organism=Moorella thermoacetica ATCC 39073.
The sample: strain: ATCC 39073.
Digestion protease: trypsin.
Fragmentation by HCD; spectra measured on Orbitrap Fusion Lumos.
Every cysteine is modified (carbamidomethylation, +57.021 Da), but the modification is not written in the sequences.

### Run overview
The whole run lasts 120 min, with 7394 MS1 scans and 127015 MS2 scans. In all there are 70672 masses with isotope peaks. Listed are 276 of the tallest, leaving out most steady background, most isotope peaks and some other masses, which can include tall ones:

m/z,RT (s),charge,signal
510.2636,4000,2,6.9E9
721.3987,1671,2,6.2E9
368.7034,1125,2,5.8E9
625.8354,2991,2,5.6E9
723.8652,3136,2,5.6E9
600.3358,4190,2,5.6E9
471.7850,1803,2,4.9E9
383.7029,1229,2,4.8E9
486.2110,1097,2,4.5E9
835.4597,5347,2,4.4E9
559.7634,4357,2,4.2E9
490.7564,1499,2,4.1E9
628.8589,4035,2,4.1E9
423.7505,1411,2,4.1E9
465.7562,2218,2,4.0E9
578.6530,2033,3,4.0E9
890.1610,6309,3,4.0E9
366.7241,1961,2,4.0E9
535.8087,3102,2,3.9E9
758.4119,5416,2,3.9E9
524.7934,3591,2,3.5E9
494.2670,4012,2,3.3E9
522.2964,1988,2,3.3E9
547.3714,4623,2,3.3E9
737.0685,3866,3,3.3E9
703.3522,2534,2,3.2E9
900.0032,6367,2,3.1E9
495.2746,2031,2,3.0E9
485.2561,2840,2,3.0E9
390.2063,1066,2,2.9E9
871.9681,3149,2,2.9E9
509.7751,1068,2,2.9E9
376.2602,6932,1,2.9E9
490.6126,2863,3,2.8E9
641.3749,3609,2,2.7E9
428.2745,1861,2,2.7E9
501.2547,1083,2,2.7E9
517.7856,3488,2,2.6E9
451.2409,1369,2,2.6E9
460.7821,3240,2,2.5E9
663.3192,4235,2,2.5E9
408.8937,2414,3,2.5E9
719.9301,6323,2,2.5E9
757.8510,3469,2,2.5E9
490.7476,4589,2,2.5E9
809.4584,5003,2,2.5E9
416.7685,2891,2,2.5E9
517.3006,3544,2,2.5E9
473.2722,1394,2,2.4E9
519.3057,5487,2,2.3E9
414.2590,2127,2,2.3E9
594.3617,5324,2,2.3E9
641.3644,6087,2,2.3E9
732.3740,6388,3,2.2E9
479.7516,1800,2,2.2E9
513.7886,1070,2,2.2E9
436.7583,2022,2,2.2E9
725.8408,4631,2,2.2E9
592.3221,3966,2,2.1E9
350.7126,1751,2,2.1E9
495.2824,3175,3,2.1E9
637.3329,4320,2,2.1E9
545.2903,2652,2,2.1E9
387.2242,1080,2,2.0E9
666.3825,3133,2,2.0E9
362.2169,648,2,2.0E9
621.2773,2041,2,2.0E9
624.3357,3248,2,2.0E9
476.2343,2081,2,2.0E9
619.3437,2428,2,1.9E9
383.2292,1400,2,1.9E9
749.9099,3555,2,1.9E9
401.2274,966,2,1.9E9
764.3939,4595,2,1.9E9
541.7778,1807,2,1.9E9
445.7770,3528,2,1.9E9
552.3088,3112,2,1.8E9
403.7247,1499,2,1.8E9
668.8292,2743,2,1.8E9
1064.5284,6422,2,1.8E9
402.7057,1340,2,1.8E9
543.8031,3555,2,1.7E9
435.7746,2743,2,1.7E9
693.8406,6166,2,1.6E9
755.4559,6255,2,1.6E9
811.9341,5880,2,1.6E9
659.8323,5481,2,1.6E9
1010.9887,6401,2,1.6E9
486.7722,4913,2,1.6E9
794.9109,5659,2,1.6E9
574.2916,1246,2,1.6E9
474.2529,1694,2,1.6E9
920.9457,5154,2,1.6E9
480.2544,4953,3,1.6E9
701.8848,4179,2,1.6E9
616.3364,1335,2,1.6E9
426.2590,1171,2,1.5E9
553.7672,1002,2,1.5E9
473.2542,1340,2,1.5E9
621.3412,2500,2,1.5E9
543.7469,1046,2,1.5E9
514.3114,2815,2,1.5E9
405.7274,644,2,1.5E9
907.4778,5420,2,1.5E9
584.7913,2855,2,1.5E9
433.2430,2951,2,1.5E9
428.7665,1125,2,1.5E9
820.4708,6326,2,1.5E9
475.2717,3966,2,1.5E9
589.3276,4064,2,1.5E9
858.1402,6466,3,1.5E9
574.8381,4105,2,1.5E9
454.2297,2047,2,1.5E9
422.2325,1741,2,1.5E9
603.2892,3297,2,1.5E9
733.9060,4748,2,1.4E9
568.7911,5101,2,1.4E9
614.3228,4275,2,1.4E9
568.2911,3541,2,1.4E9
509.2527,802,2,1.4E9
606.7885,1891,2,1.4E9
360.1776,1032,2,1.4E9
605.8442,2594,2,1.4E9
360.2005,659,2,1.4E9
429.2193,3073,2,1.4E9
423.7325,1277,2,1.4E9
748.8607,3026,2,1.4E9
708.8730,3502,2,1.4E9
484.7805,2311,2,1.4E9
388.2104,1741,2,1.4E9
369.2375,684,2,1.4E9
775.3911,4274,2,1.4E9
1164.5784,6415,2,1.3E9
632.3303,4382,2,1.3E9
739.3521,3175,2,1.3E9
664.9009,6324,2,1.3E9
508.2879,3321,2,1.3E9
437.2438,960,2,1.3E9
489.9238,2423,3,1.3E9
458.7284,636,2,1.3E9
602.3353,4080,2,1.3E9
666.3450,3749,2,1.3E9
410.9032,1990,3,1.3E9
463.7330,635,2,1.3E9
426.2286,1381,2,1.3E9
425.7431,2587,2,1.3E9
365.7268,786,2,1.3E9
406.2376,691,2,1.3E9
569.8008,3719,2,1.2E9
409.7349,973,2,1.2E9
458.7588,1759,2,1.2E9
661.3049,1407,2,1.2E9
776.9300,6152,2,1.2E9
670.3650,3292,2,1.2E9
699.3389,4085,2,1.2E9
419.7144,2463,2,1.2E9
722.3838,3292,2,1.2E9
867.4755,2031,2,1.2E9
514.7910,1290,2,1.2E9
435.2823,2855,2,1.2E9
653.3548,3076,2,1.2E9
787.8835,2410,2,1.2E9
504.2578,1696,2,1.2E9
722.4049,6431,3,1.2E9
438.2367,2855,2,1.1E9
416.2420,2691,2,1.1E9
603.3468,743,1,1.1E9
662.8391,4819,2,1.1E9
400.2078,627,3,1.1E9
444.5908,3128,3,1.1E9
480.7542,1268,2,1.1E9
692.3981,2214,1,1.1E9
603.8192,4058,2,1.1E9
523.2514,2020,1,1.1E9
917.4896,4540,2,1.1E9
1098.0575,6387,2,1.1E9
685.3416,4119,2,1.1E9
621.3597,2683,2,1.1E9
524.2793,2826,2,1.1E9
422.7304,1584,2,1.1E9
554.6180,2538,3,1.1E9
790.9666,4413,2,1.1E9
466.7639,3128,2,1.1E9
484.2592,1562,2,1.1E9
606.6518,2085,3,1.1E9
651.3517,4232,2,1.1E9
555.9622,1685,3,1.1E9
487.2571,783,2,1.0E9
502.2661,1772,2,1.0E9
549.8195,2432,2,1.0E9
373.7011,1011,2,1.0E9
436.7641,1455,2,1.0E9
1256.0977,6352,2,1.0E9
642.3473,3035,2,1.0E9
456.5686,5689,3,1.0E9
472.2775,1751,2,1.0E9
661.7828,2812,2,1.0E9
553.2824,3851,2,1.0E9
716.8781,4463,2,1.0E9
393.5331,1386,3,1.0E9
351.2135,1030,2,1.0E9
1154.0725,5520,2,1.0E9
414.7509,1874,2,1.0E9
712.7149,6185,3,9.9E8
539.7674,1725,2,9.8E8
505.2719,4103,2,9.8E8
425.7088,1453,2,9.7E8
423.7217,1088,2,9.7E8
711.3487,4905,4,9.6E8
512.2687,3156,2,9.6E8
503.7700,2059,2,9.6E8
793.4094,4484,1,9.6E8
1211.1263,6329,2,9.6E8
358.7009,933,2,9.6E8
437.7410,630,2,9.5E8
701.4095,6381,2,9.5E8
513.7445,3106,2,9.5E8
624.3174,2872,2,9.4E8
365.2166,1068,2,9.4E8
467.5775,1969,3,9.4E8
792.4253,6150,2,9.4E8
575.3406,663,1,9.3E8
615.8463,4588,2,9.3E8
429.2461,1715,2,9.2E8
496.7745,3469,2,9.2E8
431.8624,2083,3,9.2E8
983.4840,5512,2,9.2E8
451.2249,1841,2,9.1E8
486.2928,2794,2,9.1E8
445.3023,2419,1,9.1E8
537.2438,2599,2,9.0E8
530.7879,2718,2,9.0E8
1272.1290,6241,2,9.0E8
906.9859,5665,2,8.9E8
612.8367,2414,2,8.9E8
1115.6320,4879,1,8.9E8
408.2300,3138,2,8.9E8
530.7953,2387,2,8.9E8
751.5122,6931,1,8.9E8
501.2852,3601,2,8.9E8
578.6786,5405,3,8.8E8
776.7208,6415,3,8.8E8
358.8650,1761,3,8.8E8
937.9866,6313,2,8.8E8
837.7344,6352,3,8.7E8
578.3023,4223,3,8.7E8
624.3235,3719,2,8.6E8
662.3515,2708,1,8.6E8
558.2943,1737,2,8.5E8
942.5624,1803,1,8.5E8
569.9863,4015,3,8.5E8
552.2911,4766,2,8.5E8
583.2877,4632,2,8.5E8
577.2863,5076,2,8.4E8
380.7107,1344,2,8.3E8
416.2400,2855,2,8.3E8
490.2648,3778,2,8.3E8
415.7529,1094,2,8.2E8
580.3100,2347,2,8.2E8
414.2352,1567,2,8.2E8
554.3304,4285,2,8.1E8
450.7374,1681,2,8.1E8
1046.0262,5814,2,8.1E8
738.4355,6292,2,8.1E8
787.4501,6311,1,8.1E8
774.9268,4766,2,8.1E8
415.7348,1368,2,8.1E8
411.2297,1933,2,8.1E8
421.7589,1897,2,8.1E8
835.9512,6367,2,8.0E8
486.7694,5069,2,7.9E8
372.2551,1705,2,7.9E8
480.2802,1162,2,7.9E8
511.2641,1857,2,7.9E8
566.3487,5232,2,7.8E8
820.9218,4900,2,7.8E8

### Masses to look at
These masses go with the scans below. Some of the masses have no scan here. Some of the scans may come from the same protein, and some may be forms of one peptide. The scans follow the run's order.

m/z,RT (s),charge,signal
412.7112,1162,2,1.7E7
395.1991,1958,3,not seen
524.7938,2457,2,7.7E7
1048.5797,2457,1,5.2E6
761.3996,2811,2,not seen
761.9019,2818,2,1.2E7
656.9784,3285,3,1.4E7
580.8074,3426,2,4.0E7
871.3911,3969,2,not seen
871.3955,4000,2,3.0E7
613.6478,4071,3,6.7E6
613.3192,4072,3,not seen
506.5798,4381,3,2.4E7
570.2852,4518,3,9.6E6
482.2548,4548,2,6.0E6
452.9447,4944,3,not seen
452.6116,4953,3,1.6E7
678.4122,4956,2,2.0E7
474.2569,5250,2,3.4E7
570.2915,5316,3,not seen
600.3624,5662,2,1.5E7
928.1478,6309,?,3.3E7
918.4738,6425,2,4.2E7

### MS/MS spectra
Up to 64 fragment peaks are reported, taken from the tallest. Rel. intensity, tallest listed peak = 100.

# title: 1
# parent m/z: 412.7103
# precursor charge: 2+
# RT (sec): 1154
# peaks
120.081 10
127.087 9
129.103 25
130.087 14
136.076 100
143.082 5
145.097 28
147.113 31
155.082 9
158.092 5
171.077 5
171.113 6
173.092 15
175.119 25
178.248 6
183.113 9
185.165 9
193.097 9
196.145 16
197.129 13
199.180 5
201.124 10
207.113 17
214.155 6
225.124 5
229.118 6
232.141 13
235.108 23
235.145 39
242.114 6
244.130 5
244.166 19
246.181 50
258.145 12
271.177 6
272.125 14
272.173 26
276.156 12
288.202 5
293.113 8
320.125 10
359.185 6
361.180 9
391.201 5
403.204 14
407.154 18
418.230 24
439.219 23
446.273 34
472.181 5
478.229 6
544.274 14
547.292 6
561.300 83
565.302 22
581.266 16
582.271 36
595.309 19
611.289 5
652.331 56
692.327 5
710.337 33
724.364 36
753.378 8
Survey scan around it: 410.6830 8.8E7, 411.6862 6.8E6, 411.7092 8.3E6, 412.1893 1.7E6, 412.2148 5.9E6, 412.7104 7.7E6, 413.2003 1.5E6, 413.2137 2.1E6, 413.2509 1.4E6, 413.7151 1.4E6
Rank 1: ATSFGDVK
ID confidence: very high, 99%
From: Arginine--tRNA ligase (argS, Q2RFU7)
Assigned peaks:
imm. F	120.08
y1-H2O	129.10
y1-NH3	130.09
a2	145.10
y1	147.11
b2-H2O	155.08
b2	173.09
b3-H2O	242.11
y2	246.18
int(GDV)	272.13
int(FGD)	320.13
int(SFGD)	407.15
y4	418.23
y5-H2O	547.29
y5	565.30
y6	652.33
y7	753.38

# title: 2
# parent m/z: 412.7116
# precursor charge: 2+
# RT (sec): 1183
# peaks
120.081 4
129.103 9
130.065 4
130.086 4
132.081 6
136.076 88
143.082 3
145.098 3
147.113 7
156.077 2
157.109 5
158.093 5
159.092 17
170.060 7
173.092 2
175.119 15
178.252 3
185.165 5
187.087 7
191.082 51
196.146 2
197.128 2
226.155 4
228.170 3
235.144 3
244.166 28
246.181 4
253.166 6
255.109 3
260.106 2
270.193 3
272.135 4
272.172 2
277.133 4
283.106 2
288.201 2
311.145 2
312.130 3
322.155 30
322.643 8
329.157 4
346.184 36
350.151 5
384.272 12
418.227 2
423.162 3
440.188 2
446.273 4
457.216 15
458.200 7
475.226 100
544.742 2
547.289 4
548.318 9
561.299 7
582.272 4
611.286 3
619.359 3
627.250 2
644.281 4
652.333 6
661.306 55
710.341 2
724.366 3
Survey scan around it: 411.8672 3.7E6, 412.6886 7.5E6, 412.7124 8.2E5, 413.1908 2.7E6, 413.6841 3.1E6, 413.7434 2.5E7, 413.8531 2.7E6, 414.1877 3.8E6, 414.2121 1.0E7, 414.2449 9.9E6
Same precursor as scan 1 and at about the same time. Recurring here: that scan's b2, y1, y2, y4 and y6.
Rank 1: ATSFGDVK
ID confidence: high, 90%
From: Arginine--tRNA ligase (argS, Q2RFU7)
Assigned peaks:
imm. F	120.08
y1-H2O	129.10
y1-NH3	130.09
a2	145.10
y1	147.11
b2	173.09
y2-H2O	228.17
y2	246.18
y4	418.23
y5-H2O	547.29
y6	652.33

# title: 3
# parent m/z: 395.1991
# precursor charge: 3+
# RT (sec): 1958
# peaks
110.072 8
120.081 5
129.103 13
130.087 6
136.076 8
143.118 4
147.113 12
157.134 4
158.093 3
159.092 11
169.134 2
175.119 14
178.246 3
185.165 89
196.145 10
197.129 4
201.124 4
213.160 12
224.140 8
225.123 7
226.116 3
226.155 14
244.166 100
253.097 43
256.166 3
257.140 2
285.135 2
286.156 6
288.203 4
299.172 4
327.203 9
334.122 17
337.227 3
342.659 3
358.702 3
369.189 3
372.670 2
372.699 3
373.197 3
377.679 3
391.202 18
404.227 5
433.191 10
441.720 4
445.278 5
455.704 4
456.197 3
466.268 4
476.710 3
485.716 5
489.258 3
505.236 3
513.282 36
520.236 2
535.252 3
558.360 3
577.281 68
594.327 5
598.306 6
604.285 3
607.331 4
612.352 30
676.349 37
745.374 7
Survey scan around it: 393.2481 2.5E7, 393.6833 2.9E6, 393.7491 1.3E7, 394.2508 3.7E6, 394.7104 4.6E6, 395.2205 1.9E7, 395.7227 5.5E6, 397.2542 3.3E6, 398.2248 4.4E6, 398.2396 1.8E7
Rank 1: none found

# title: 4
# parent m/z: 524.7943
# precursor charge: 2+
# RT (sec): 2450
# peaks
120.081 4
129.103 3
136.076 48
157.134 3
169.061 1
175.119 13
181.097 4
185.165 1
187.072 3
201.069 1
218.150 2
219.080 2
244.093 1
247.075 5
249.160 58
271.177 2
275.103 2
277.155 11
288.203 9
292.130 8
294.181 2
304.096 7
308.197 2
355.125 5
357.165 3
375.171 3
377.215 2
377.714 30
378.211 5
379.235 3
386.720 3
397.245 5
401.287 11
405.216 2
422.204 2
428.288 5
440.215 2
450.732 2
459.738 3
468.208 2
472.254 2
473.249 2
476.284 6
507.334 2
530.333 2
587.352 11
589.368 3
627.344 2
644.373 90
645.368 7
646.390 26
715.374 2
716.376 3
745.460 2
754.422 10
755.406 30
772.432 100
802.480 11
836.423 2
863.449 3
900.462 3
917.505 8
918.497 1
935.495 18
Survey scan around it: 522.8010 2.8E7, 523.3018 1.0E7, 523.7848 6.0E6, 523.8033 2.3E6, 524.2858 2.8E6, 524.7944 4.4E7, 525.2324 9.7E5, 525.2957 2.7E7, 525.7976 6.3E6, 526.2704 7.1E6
Rank 1: LYQGGEILR
ID confidence: very high, 99%
From: Arginine--tRNA ligase (argS, Q2RFU7)
Assigned peaks:
imm. Y	136.08
int(GE-H2O)	169.06
y1	175.12
int(GE)	187.07
int(GGE)	244.09
a2	249.16
y2-NH3	271.18
b2	277.16
y2	288.20
int(YQ)	292.13
y5^2	294.18
a3	377.22
y7-H2O^2	377.71
y7-NH3^2	378.21
y7^2	386.72
y3	401.29
b3	405.22
y8-NH3^2	459.74
y4	530.33
y5	587.35
y6-NH3	627.34
y6	644.37
y7-H2O	754.42
y7-NH3	755.41
y7	772.43
y8	935.50

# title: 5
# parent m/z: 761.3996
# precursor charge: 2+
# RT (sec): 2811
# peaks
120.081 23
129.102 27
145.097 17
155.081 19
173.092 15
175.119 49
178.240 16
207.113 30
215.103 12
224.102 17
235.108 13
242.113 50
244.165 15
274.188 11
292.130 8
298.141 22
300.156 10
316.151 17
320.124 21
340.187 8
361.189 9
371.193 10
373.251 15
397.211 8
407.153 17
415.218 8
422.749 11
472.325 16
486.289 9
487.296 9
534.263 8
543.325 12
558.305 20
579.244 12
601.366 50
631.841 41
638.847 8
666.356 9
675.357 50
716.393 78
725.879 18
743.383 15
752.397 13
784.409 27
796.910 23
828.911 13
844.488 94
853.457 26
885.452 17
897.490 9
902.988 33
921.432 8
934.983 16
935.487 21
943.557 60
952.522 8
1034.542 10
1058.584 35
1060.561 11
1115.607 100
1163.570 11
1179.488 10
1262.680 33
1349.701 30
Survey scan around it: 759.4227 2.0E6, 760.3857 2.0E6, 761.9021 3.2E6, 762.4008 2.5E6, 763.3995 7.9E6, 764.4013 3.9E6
Relative to scan 2, this peptide measures about 697.38 Da heavier. Shared peaks include scan 2's b2. Shifted by that mass: that scan's y1 to 844.49 (y7 here), y2 to 943.56 (y8 here), y4 to 1115.61 (y10 here), y6 to 1349.70 (y12 here).
Rank 1: ATSFGDVKDEVVVR
ID confidence: very high, 99%
From: Arginine--tRNA ligase (argS, Q2RFU7)
Assigned peaks:
imm. F	120.08
a2	145.10
b2-H2O	155.08
b2	173.09
y1	175.12
int(SF-CO)	207.11
int(DV)	215.10
int(SF)	235.11
b3-H2O	242.11
y2	274.19
int(SFG)	292.13
int(FGD)	320.12
int(SFGD)	407.15
y7^2	422.75
y4	472.33
y10^2	558.31
b6	579.24
y5	601.37
y11^2	631.84
y12-H2O^2	666.36
y12^2	675.36
y6	716.39
y13^2	725.88
prec-H2O^2	752.40
y7	844.49
b9	921.43
y8	943.56
y9	1058.58
y10	1115.61
y11	1262.68
y12	1349.70

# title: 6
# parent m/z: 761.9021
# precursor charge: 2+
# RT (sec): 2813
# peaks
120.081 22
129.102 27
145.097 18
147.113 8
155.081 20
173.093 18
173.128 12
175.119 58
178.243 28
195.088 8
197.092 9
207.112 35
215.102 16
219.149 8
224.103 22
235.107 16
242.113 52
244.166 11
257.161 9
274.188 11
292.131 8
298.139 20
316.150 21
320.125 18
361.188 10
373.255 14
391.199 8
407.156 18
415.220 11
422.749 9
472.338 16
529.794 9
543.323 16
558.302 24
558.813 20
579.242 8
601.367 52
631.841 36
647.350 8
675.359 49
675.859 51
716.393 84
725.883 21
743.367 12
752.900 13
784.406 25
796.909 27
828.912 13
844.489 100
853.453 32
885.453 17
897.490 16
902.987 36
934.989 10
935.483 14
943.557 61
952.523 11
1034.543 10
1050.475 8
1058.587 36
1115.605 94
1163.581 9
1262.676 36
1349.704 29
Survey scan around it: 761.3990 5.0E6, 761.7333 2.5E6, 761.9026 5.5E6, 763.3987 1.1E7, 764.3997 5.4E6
Rank 1: ATSFGDVKDEVVVR isolated at M+1
ID confidence: very high, 99%
From: Arginine--tRNA ligase (argS, Q2RFU7)
Assigned peaks:
imm. F	120.08
a2	145.10
b2-H2O	155.08
b2	173.09
y1	175.12
int(SF-CO)	207.11
int(DV)	215.10
int(SF)	235.11
b3-H2O	242.11
y2-NH3	257.16
y2	274.19
int(SFG)	292.13
int(FGD)	320.13
y3	373.26
int(SFGD)	407.16
y7^2	422.75
y9^2	529.79
y10^2	558.30
b6	579.24
y5	601.37
y11^2	631.84
y12^2	675.36
y12^2 iso1	675.86
y6	716.39
y13^2	725.88
y7	844.49
y8	943.56
b10	1050.48
y9	1058.59
y10	1115.61
y11	1262.68
y12	1349.70

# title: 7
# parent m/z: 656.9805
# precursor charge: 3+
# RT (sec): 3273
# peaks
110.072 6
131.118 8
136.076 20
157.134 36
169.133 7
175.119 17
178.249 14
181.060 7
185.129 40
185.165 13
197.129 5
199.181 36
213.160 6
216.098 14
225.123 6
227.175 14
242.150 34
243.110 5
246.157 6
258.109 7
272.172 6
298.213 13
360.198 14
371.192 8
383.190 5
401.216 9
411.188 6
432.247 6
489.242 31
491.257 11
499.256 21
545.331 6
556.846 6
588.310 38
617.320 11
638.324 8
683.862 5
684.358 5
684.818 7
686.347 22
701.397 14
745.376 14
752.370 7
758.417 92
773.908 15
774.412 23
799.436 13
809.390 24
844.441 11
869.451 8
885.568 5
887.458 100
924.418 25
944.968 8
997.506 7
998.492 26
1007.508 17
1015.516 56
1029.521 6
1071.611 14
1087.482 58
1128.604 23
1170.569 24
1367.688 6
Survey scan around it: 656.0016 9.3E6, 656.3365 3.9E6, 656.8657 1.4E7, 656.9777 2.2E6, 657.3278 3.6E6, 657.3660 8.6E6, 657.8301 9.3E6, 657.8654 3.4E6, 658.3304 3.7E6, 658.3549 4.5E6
Rank 1: SQSADNPVYYVQYAHAR
ID confidence: high, 90%
From: Arginine--tRNA ligase (argS, Q2RFU7)
Assigned peaks:
imm. H	110.07
imm. Y	136.08
y1	175.12
b2	216.10
y2	246.16
y5	617.32
y6	745.38
y7	844.44
y8	1007.51
y9	1170.57
Further peaks fit a co-eluting peptide: ALLQEGLVENAR, charge 2, m/z 656.87; its peaks: b2 185.13, b3 298.21, y3 360.20, y4 489.24, y5 588.31, y6 701.40, y7 758.42, y8 887.46, y9 1015.52, y10 1128.60

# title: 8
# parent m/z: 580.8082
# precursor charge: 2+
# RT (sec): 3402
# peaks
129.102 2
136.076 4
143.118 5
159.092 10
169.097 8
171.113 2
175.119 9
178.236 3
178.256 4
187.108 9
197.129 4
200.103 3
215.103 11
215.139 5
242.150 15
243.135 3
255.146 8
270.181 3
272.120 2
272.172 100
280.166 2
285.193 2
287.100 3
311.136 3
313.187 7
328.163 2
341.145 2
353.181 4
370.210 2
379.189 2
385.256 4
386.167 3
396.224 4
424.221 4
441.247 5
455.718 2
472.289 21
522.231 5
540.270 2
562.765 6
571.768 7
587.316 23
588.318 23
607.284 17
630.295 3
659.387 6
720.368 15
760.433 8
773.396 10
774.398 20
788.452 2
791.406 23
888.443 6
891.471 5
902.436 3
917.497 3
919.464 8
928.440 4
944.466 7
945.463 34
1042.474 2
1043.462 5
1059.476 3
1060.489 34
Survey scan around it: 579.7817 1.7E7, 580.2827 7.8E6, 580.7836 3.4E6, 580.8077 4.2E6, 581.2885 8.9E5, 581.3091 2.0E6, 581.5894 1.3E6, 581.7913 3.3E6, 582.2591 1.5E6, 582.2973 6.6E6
Rank 1: GALQALGYDPR
ID confidence: very high, 99%
From: Arginine--tRNA ligase (argS, Q2RFU7)
Assigned peaks:
imm. Y	136.08
y1	175.12
b3	242.15
y2-NH3	255.15
y2	272.17
int(ALQ)	313.19
b4-NH3	353.18
b4	370.21
b5-NH3	424.22
b5	441.25
y5	607.28
y6	720.37
y7-H2O	773.40
y7	791.41
y8-NH3	902.44
y8	919.46
Further peaks fit a co-eluting peptide: VNGNWDSLPR, charge 2, m/z 579.28; its peaks: y3 385.26, y4 472.29, y5 587.32, y8 944.47

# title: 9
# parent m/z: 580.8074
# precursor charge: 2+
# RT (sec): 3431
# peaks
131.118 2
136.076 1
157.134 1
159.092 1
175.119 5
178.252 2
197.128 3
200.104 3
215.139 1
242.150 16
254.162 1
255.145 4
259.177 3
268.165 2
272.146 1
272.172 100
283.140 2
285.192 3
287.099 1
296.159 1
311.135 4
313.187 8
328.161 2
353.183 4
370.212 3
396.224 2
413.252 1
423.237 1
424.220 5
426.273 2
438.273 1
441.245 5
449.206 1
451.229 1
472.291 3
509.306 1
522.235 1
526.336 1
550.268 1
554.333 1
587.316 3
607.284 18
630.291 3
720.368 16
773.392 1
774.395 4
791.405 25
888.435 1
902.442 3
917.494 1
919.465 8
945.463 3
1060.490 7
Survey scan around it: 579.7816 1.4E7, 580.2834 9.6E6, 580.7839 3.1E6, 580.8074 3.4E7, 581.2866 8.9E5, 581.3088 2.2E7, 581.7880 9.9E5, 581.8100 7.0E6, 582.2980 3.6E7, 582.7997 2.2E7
The same precursor as scan 8 and at about the same time. The peaks in common include that scan's b4, b5, y1, y2, y5, y6, y7 and y8.
Rank 1: GALQALGYDPR
ID confidence: very high, 99%
From: Arginine--tRNA ligase (argS, Q2RFU7)
Assigned peaks:
imm. Y	136.08
y1	175.12
int(QA)	200.10
b3	242.15
y2-H2O	254.16
y2-NH3	255.15
y2	272.17
int(ALQ)	313.19
b4-NH3	353.18
b4	370.21
a5	413.25
b5-H2O	423.24
b5-NH3	424.22
int(LQAL)	426.27
b5	441.25
int(LGYD)	449.21
y8-H2O^2	451.23
a6	526.34
y4	550.27
b6	554.33
y5	607.28
y6	720.37
y7-H2O	773.39
y7	791.41
y8-NH3	902.44
y8	919.47

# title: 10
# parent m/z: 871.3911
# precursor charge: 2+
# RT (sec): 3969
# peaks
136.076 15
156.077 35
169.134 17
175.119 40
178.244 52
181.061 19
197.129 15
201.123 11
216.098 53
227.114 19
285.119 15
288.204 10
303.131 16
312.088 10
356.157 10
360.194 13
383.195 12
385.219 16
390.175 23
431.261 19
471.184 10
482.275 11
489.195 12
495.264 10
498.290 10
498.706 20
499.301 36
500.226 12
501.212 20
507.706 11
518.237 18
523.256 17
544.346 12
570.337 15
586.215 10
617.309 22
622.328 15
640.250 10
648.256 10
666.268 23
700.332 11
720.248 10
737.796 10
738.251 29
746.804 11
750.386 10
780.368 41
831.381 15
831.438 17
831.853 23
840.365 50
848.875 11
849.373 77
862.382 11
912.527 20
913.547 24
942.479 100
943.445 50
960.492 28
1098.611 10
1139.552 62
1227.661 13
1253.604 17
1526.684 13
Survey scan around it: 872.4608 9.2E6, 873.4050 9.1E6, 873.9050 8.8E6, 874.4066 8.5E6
Against scan 7, the neutral mass is about 227.15 Da lighter. The peaks in common include that scan's b2. Moved by the same mass: scan 7's y5 to 390.18 (y3 here), y6 to 518.24 (y4 here), y8 to 780.37 (y6 here).
Rank 1: SQSADNPVYYVQYAH
ID confidence: very high, 99%
From: Arginine--tRNA ligase (argS, Q2RFU7)
Assigned peaks:
imm. Y	136.08
y1	156.08
b2	216.10
y2	227.11
b3-H2O	285.12
b3	303.13
b4-H2O	356.16
int(PVY)	360.19
y3	390.18
b5-H2O	471.18
b5	489.20
y4-H2O	500.23
y4-NH3	501.21
y4	518.24
int(PVYY)	523.26
b6-NH3	586.22
y5	617.31
int(PVYYV)	622.33
int(PVYYVQ)	750.39
y6	780.37
prec-H2O^2	862.38
y7	943.45
y9	1139.55
y10	1253.60
y13	1526.68

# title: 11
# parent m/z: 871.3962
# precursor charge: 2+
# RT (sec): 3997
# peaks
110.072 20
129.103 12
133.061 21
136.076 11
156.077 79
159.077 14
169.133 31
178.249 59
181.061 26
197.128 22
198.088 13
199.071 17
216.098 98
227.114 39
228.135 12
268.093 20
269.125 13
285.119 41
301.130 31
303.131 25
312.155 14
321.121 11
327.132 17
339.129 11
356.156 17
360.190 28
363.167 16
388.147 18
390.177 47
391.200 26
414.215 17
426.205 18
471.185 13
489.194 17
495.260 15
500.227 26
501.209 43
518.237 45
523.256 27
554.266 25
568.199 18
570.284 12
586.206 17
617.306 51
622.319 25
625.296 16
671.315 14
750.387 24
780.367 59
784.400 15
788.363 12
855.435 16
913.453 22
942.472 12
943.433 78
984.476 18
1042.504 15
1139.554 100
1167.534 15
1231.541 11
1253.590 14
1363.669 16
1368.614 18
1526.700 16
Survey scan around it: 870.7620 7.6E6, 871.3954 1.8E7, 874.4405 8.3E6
Same precursor as scan 10 and at about the same time. Recurring here: that scan's y3, y4, y5, y6, y7, y9, y10 and y13.
Rank 1: SQSADNPVYYVQYAH
ID confidence: very high, 99%
From: Arginine--tRNA ligase (argS, Q2RFU7)
Assigned peaks:
imm. H	110.07
imm. Y	136.08
y1	156.08
int(SA)	159.08
int(PV-CO)	169.13
int(PV)	197.13
b2-H2O	198.09
b2-NH3	199.07
b2	216.10
y2	227.11
int(VQ)	228.14
b3-H2O	285.12
b3	303.13
int(YY)	327.13
b4-H2O	356.16
int(PVY)	360.19
int(QYA)	363.17
int(SADN)	388.15
y3	390.18
int(YVQ)	391.20
int(VYY)	426.21
b5-H2O	471.19
b5	489.19
y4-H2O	500.23
y4-NH3	501.21
y4	518.24
int(PVYY)	523.26
int(YYVQ)	554.27
y9^2	570.28
b6-NH3	586.21
y5	617.31
int(PVYYVQ)	750.39
y6	780.37
y7	943.43
y8	1042.50
y9	1139.55
y10	1253.59
y11	1368.61
y13	1526.70

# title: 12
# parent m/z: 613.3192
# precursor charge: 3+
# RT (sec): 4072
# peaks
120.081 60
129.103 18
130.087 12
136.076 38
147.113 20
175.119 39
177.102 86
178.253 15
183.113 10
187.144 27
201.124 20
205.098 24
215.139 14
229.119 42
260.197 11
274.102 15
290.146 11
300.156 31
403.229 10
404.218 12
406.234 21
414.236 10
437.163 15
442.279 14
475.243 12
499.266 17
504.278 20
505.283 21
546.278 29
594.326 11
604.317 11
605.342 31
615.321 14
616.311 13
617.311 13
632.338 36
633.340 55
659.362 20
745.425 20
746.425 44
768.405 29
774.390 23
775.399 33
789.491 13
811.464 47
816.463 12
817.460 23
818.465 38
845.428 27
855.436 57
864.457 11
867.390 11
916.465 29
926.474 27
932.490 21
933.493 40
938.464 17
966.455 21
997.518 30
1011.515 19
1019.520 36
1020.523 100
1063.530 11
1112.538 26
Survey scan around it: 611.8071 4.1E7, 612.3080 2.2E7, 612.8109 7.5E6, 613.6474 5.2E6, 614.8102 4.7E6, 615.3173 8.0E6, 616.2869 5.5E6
Rank 1: KN(deam)GIPTYFAADIAYHR
ID confidence: high, 85%
Also possible: other [very low, 15%]
From: Arginine--tRNA ligase (argS, Q2RFU7)
Assigned peaks:
imm. F	120.08
imm. Y	136.08
y1	175.12
int(ADI)	300.16
b4	414.24
y3	475.24
y4	546.28
b6-H2O	594.33
y5	659.36
y6	774.39
b7	775.40
y7	845.43
y8	916.47
y9	1063.53

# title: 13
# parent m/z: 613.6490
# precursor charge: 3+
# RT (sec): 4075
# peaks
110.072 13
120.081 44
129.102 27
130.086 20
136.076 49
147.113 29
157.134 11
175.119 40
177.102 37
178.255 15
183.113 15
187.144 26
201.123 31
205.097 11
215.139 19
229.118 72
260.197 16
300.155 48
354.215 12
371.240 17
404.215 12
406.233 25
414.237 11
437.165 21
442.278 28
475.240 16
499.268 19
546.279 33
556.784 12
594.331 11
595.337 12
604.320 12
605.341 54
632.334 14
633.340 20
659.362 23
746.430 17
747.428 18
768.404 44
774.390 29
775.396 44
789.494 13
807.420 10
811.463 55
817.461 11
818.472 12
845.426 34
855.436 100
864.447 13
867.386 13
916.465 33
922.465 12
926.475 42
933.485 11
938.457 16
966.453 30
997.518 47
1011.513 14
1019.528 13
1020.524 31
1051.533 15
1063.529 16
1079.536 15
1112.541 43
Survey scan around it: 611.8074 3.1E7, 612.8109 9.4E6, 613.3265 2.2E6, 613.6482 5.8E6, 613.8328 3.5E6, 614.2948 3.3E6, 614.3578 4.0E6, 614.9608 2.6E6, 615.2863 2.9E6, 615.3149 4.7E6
Rank 1: KN(deam)GIPTYFAADIAYHR isolated at M+1
ID confidence: high, 90%
From: Arginine--tRNA ligase (argS, Q2RFU7)
Assigned peaks:
imm. H	110.07
imm. F	120.08
imm. Y	136.08
y1	175.12
int(ADI)	300.16
b4	414.24
y3	475.24
y4	546.28
b6-H2O	594.33
b6-H2O iso1	595.34
y5	659.36
y6	774.39
b7	775.40
y7	845.43
y8	916.47
b8	922.47
y9	1063.53

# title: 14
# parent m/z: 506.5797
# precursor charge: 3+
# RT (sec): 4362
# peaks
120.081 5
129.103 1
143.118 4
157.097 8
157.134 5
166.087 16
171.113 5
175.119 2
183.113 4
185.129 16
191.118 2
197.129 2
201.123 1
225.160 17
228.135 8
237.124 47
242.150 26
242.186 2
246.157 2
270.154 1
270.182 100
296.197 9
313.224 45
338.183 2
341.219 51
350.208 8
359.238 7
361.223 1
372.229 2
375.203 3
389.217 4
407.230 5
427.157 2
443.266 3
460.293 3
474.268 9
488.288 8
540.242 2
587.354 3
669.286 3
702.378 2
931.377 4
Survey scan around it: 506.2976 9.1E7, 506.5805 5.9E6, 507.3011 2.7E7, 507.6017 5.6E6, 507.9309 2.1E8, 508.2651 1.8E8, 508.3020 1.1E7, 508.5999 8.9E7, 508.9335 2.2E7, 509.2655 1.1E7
Rank 1: SDSHLEFDLDLAR
ID confidence: high, 90%
From: Arginine--tRNA ligase (argS, Q2RFU7)
Assigned peaks:
imm. F	120.08
y1	175.12
y2	246.16
y3	359.24
b4	427.16
y4	474.27
b5	540.24
y5	587.35
b6	669.29
y6	702.38
b8	931.38

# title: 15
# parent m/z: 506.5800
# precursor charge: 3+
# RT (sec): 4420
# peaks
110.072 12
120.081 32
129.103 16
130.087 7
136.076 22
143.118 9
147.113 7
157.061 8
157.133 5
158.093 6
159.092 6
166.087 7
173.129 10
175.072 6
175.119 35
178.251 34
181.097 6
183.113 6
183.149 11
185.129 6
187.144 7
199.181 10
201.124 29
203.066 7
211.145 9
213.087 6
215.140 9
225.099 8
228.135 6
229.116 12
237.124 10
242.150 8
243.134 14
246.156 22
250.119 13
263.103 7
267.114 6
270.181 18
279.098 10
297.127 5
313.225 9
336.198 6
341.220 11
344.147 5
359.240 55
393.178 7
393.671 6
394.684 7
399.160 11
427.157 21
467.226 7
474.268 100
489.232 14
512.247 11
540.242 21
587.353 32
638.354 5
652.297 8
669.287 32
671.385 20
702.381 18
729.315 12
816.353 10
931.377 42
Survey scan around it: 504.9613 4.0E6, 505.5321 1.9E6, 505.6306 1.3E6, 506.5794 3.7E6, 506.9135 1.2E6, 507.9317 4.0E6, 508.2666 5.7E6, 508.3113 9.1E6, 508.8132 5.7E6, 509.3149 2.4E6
Same precursor as scan 14. Recurring here: that scan's b6, b8, y1, y2, y3, y4, y5 and y6.
Rank 1: SDSHLEFDLDLAR
ID confidence: very high, 99%
From: Arginine--tRNA ligase (argS, Q2RFU7)
Assigned peaks:
imm. H	110.07
imm. F	120.08
int(LA-CO)	157.13
y1-NH3	158.09
a2	175.07
y1	175.12
int(LA)	185.13
int(DL-CO)	201.12
b2	203.07
int(LE-CO)	215.14
int(SH)	225.10
int(DL)	229.12
int(LE)	243.13
y2	246.16
int(FD)	263.10
int(DLD)	344.15
y3	359.24
a4	399.16
b4	427.16
int(SHLE)	467.23
y4	474.27
a5	512.25
b5	540.24
y5	587.35
b6	669.29
y6	702.38
b7	816.35
b8	931.38

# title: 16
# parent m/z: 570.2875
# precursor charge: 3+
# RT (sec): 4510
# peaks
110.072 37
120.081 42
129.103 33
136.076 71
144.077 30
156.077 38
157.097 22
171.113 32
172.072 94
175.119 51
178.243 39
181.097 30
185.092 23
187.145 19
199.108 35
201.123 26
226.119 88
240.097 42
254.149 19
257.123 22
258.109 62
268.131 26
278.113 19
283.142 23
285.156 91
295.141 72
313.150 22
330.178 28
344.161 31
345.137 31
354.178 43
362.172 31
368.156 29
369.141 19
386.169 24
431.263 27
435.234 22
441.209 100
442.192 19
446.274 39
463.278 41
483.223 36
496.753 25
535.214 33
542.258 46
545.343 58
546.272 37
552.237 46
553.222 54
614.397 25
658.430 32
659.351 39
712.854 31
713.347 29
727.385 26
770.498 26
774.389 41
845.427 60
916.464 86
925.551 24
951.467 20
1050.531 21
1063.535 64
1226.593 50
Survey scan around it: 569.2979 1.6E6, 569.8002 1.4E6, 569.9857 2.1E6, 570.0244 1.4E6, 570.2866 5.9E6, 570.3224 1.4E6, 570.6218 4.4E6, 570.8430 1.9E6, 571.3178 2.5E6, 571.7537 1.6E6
Against scan 12, the neutral mass is about 129.10 Da lighter. Shared peaks include that scan's y1, y6, y7, y8 and y9.
Rank 1: NGIPTYFAADIAYHR
ID confidence: very high, 99%
From: Arginine--tRNA ligase (argS, Q2RFU7)
Assigned peaks:
imm. H	110.07
imm. F	120.08
imm. Y	136.08
a2	144.08
b2	172.07
y1	175.12
int(AAD)	258.11
b3-NH3	268.13
b3	285.16
int(PTY-H2O)	344.16
int(PTY)	362.17
int(TYFA)	483.22
y12^2	712.85
y6	774.39
y7	845.43
y8	916.46
y9	1063.54
y10	1226.59

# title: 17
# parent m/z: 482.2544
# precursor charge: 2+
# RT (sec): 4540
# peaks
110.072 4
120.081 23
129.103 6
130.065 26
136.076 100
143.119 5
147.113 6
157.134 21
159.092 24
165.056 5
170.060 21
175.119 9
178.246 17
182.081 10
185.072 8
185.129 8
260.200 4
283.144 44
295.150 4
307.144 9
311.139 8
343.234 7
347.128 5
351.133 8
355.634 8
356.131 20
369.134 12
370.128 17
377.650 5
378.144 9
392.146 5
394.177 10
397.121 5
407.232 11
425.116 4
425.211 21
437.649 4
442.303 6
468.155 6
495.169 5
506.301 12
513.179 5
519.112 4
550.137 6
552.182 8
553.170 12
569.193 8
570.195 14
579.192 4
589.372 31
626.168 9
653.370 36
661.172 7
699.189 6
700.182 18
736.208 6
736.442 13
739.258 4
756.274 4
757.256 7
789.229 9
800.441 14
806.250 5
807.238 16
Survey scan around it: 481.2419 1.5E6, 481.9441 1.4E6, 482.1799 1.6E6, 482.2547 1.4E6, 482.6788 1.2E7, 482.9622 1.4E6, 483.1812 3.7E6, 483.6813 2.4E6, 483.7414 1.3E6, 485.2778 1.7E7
Rank 1: YFFVM(ox)LK
ID confidence: very high, 99%
From: Arginine--tRNA ligase (argS, Q2RFU7)
Assigned peaks:
imm. F	120.08
y1-H2O	129.10
imm. Y	136.08
y1	147.11
y2	260.20
a2	283.14
b2	311.14
y3-CH4SO	343.23
int(FVM(ox))	394.18
y3	407.23
y4-CH4SO	442.30
y4	506.30
y5-CH4SO	589.37
y5	653.37
y6-CH4SO	736.44
y6	800.44

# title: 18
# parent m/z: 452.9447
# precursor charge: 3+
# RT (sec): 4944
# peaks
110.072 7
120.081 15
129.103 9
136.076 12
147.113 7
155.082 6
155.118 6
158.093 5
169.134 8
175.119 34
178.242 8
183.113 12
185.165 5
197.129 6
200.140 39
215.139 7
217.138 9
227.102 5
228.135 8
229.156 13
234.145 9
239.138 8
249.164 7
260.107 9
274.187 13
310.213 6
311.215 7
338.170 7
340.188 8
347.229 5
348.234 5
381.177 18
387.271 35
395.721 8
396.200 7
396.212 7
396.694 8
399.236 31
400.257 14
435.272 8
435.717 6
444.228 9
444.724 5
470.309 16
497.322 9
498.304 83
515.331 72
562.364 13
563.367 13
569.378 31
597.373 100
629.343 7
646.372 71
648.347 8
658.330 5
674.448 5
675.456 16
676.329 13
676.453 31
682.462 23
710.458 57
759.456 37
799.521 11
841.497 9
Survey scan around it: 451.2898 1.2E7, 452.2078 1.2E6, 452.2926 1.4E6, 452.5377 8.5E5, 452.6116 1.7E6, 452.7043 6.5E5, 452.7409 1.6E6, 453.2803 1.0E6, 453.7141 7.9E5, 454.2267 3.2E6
Rank 1: RLEVVLMQLVR isolated at M+1
ID confidence: very high, 99%
From: Arginine--tRNA ligase (argS, Q2RFU7)
Assigned peaks:
y1-NH3	158.09
y1	175.12
int(MQ)	260.11
y2	274.19
y3	387.27
b3	399.24
a4	470.31
y4-H2O	497.32
b4	498.30
y4	515.33
a5	569.38
b5	597.37
y5-NH3	629.34
y5	646.37
a6	682.46
b6	710.46
y6	759.46
b7	841.50

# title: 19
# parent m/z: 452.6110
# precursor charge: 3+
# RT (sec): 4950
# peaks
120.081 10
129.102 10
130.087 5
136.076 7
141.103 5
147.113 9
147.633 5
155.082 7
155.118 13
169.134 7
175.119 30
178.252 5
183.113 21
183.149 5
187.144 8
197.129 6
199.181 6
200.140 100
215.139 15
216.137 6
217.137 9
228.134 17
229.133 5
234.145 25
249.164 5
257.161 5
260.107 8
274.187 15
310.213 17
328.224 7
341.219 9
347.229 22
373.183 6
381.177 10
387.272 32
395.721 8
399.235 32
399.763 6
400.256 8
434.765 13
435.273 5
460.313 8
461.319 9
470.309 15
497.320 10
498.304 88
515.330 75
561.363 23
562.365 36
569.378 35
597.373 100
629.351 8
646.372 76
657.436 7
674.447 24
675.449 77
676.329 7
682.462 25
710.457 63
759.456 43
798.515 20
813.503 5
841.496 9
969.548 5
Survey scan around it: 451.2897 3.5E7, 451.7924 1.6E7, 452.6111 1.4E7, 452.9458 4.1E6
Rank 1: RLEVVLMQLVR
ID confidence: very high, 99%
From: Arginine--tRNA ligase (argS, Q2RFU7)
Assigned peaks:
y1	175.12
y2-NH3	257.16
int(MQ)	260.11
y2	274.19
y3	387.27
b3	399.24
a4	470.31
y4-H2O	497.32
b4	498.30
y4	515.33
a5	569.38
b5	597.37
y5-NH3	629.35
y5	646.37
a6	682.46
b6	710.46
y6	759.46
a7	813.50
b7	841.50
b8	969.55
Further peaks fit a co-eluting peptide: NLLTLLSK, charge 2, m/z 451.29; its peaks: y1 147.11, b2 228.13, y2 234.15, b3 341.22, y3 347.23, y4 460.31, y5 561.36, y6 674.45

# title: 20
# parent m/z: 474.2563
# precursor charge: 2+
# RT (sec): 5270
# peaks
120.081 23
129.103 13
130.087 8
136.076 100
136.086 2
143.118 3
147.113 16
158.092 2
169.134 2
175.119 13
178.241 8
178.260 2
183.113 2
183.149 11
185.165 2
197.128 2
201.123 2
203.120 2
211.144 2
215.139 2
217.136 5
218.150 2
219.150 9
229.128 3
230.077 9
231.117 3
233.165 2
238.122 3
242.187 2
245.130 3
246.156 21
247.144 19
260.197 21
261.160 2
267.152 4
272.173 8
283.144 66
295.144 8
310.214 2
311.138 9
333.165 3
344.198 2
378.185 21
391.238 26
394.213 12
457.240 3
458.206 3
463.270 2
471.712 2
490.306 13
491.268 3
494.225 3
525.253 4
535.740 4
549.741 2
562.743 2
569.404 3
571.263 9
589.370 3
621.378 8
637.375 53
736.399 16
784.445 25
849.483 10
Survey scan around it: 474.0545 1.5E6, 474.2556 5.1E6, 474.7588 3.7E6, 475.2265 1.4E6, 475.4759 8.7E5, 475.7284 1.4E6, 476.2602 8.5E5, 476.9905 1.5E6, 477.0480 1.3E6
Against scan 17, the neutral mass is about 16.00 Da lighter. Shared peaks include that scan's b2, y1 and y2. Moved by the same mass: that scan's y3 to 391.24, y4 to 490.31, y5 to 637.38, y6 to 784.45.
Rank 1: YFFVMLK
ID confidence: very high, 99%
From: Arginine--tRNA ligase (argS, Q2RFU7)
Assigned peaks:
imm. F	120.08
y1-H2O	129.10
y1-NH3	130.09
imm. Y	136.08
y1	147.11
int(VM-CO)	203.12
int(ML-CO)	217.14
int(FV-CO)	219.15
int(VM)	231.12
y2-H2O	242.19
int(ML)	245.13
int(FV)	247.14
y2	260.20
a2	283.14
int(FF)	295.14
b2	311.14
int(VML)	344.20
int(FVM)	378.19
y3	391.24
int(FFV)	394.21
b3	458.21
y4	490.31
int(FVML)	491.27
int(FFVM)	525.25
y5	637.38
y6	784.45

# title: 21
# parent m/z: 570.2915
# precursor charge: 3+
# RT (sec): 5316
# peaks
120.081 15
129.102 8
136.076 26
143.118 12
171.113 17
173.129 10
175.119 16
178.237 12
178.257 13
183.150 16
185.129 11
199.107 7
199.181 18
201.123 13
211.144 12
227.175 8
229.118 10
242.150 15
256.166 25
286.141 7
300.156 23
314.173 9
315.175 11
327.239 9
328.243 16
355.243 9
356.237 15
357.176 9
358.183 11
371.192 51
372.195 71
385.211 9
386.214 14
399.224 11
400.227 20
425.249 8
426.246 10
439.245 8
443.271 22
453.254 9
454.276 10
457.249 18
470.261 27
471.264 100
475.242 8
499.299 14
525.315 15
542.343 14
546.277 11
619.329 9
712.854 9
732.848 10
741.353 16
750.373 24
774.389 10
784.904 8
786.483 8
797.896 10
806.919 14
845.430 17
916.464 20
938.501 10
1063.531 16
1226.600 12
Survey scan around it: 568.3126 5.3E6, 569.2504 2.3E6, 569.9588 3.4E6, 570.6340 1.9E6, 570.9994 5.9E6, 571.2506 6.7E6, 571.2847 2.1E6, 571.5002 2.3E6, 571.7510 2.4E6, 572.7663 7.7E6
The same precursor as scan 16, but 13 min later. Shared peaks include scan 16's y1, y6, y7, y8, y9, y10 and y12^2.
Rank 1: NGIPTYFAADIAYHR
ID confidence: high, 90%
From: Arginine--tRNA ligase (argS, Q2RFU7)
Assigned peaks:
imm. F	120.08
imm. Y	136.08
y1	175.12
y3	475.24
y4	546.28
y12^2	712.85
y6	774.39
y14^2	797.90
y7	845.43
y8	916.46
y9	1063.53
y10	1226.60

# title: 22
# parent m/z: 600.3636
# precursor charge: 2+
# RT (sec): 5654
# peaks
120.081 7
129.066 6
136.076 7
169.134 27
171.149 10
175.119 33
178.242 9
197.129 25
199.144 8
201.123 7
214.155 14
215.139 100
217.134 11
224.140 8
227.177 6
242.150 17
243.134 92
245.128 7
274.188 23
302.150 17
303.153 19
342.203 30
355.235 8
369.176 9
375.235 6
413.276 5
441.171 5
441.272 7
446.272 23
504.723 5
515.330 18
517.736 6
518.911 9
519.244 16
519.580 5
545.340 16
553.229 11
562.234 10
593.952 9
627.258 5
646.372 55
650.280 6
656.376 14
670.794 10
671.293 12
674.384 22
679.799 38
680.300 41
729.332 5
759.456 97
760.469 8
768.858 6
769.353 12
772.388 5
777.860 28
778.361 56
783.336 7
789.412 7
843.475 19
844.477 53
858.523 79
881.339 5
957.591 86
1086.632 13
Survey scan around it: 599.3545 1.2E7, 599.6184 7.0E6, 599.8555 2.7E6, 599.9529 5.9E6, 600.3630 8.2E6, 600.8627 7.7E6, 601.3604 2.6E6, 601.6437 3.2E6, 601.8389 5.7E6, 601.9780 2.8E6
Relative to scan 19, this peptide measures about 156.10 Da lighter. The peaks in common include that scan's y1, y2, y4, y5 and y6. Moved by the same mass: scan 19's b3 to 243.13 (b2 here), b4 to 342.20 (b3 here), b5 to 441.27 (b4 here).
Rank 1: LEVVLMQLVR
ID confidence: very high, 99%
From: Arginine--tRNA ligase (argS, Q2RFU7)
Assigned peaks:
int(VV-CO)	171.15
y1	175.12
int(VV)	199.14
int(QL-CO)	214.16
a2	215.14
int(QL)	242.15
b2	243.13
y2	274.19
b3	342.20
a4	413.28
b4	441.27
y4	515.33
y5	646.37
y6	759.46
y7	858.52
y8	957.59
y9	1086.63

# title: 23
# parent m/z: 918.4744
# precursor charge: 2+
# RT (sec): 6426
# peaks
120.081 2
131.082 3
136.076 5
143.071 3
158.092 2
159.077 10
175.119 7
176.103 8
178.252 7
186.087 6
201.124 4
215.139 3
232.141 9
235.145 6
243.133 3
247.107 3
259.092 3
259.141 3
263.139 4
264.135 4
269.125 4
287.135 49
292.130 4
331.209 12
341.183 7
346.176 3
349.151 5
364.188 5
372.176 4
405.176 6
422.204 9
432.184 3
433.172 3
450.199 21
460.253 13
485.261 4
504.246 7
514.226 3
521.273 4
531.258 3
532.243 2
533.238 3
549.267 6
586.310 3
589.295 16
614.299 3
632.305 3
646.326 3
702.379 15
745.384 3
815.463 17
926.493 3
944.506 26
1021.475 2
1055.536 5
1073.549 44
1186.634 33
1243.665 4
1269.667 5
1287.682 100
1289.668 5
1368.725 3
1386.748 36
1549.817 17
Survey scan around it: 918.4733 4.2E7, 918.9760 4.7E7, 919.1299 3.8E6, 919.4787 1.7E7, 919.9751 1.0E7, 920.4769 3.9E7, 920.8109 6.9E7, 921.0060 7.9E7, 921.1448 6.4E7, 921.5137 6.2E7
Rank 1: TGQYVTLEELIEEVGR
ID confidence: very high, 99%
From: Arginine--tRNA ligase (argS, Q2RFU7)
Assigned peaks:
a2	131.08
imm. Y	136.08
y1-NH3	158.09
b2	159.08
y1	175.12
int(GQ)	186.09
int(VT)	201.12
int(TL)	215.14
y2	232.14
int(YV-CO)	235.15
int(LE)	243.13
int(EE)	259.09
a3	259.14
int(YV)	263.14
int(QY-CO)	264.14
b3-H2O	269.13
b3	287.14
int(QY)	292.13
y3	331.21
int(YVT-H2O)	346.18
int(GQY)	349.15
int(YVT)	364.19
int(LEE)	372.18
a4	422.20
b4-H2O	432.18
b4-NH3	433.17
b4	450.20
y4	460.25
int(LEEL)	485.26
a5	521.27
b5-H2O	531.26
b5-NH3	532.24
b5	549.27
y5	589.30
b6-H2O	632.31
y6	702.38
b7-H2O	745.38
y7	815.46
y8-H2O	926.49
y8	944.51
y9-H2O	1055.54
y9	1073.55
y10	1186.63
y11-H2O	1269.67
y11	1287.68
y12	1386.75
y13	1549.82

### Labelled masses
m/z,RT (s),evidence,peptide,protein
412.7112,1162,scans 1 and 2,ATSFGDVK,argS
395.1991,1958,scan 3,no label,-
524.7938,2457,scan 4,LYQGGEILR,argS
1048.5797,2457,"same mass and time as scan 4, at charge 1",LYQGGEILR,argS
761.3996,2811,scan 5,ATSFGDVKDEVVVR,argS
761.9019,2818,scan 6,ATSFGDVKDEVVVR isolated at M+1,argS
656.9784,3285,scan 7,SQSADNPVYYVQYAHAR,argS
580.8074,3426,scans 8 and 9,GALQALGYDPR,argS
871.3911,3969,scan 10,SQSADNPVYYVQYAH,argS
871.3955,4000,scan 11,SQSADNPVYYVQYAH,argS
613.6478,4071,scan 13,KN(deam)GIPTYFAADIAYHR isolated at M+1,argS
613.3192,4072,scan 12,KN(deam)GIPTYFAADIAYHR,argS
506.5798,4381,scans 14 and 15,SDSHLEFDLDLAR,argS
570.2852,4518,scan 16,NGIPTYFAADIAYHR,argS
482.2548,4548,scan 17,YFFVM(ox)LK,argS
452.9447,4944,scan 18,RLEVVLMQLVR isolated at M+1,argS
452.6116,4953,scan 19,RLEVVLMQLVR,argS
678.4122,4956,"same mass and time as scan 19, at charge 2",RLEVVLMQLVR,argS
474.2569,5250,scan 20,YFFVMLK,argS
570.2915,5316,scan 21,NGIPTYFAADIAYHR,argS
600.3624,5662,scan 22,LEVVLMQLVR,argS
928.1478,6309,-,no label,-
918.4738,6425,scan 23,TGQYVTLEELIEEVGR,argS

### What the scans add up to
- Scans 1, 2, 4, 5, 6, 7, 8, 9, 10, 11, 12, 13, 14, 15, 16, 17, 18, 19, 20, 21, 22 and 23: 13 peptides of Arginine--tRNA ligase (argS, Q2RFU7). These scans cover residues 299-328, 355-385, 390-405 and 410-446 of its 560 residues.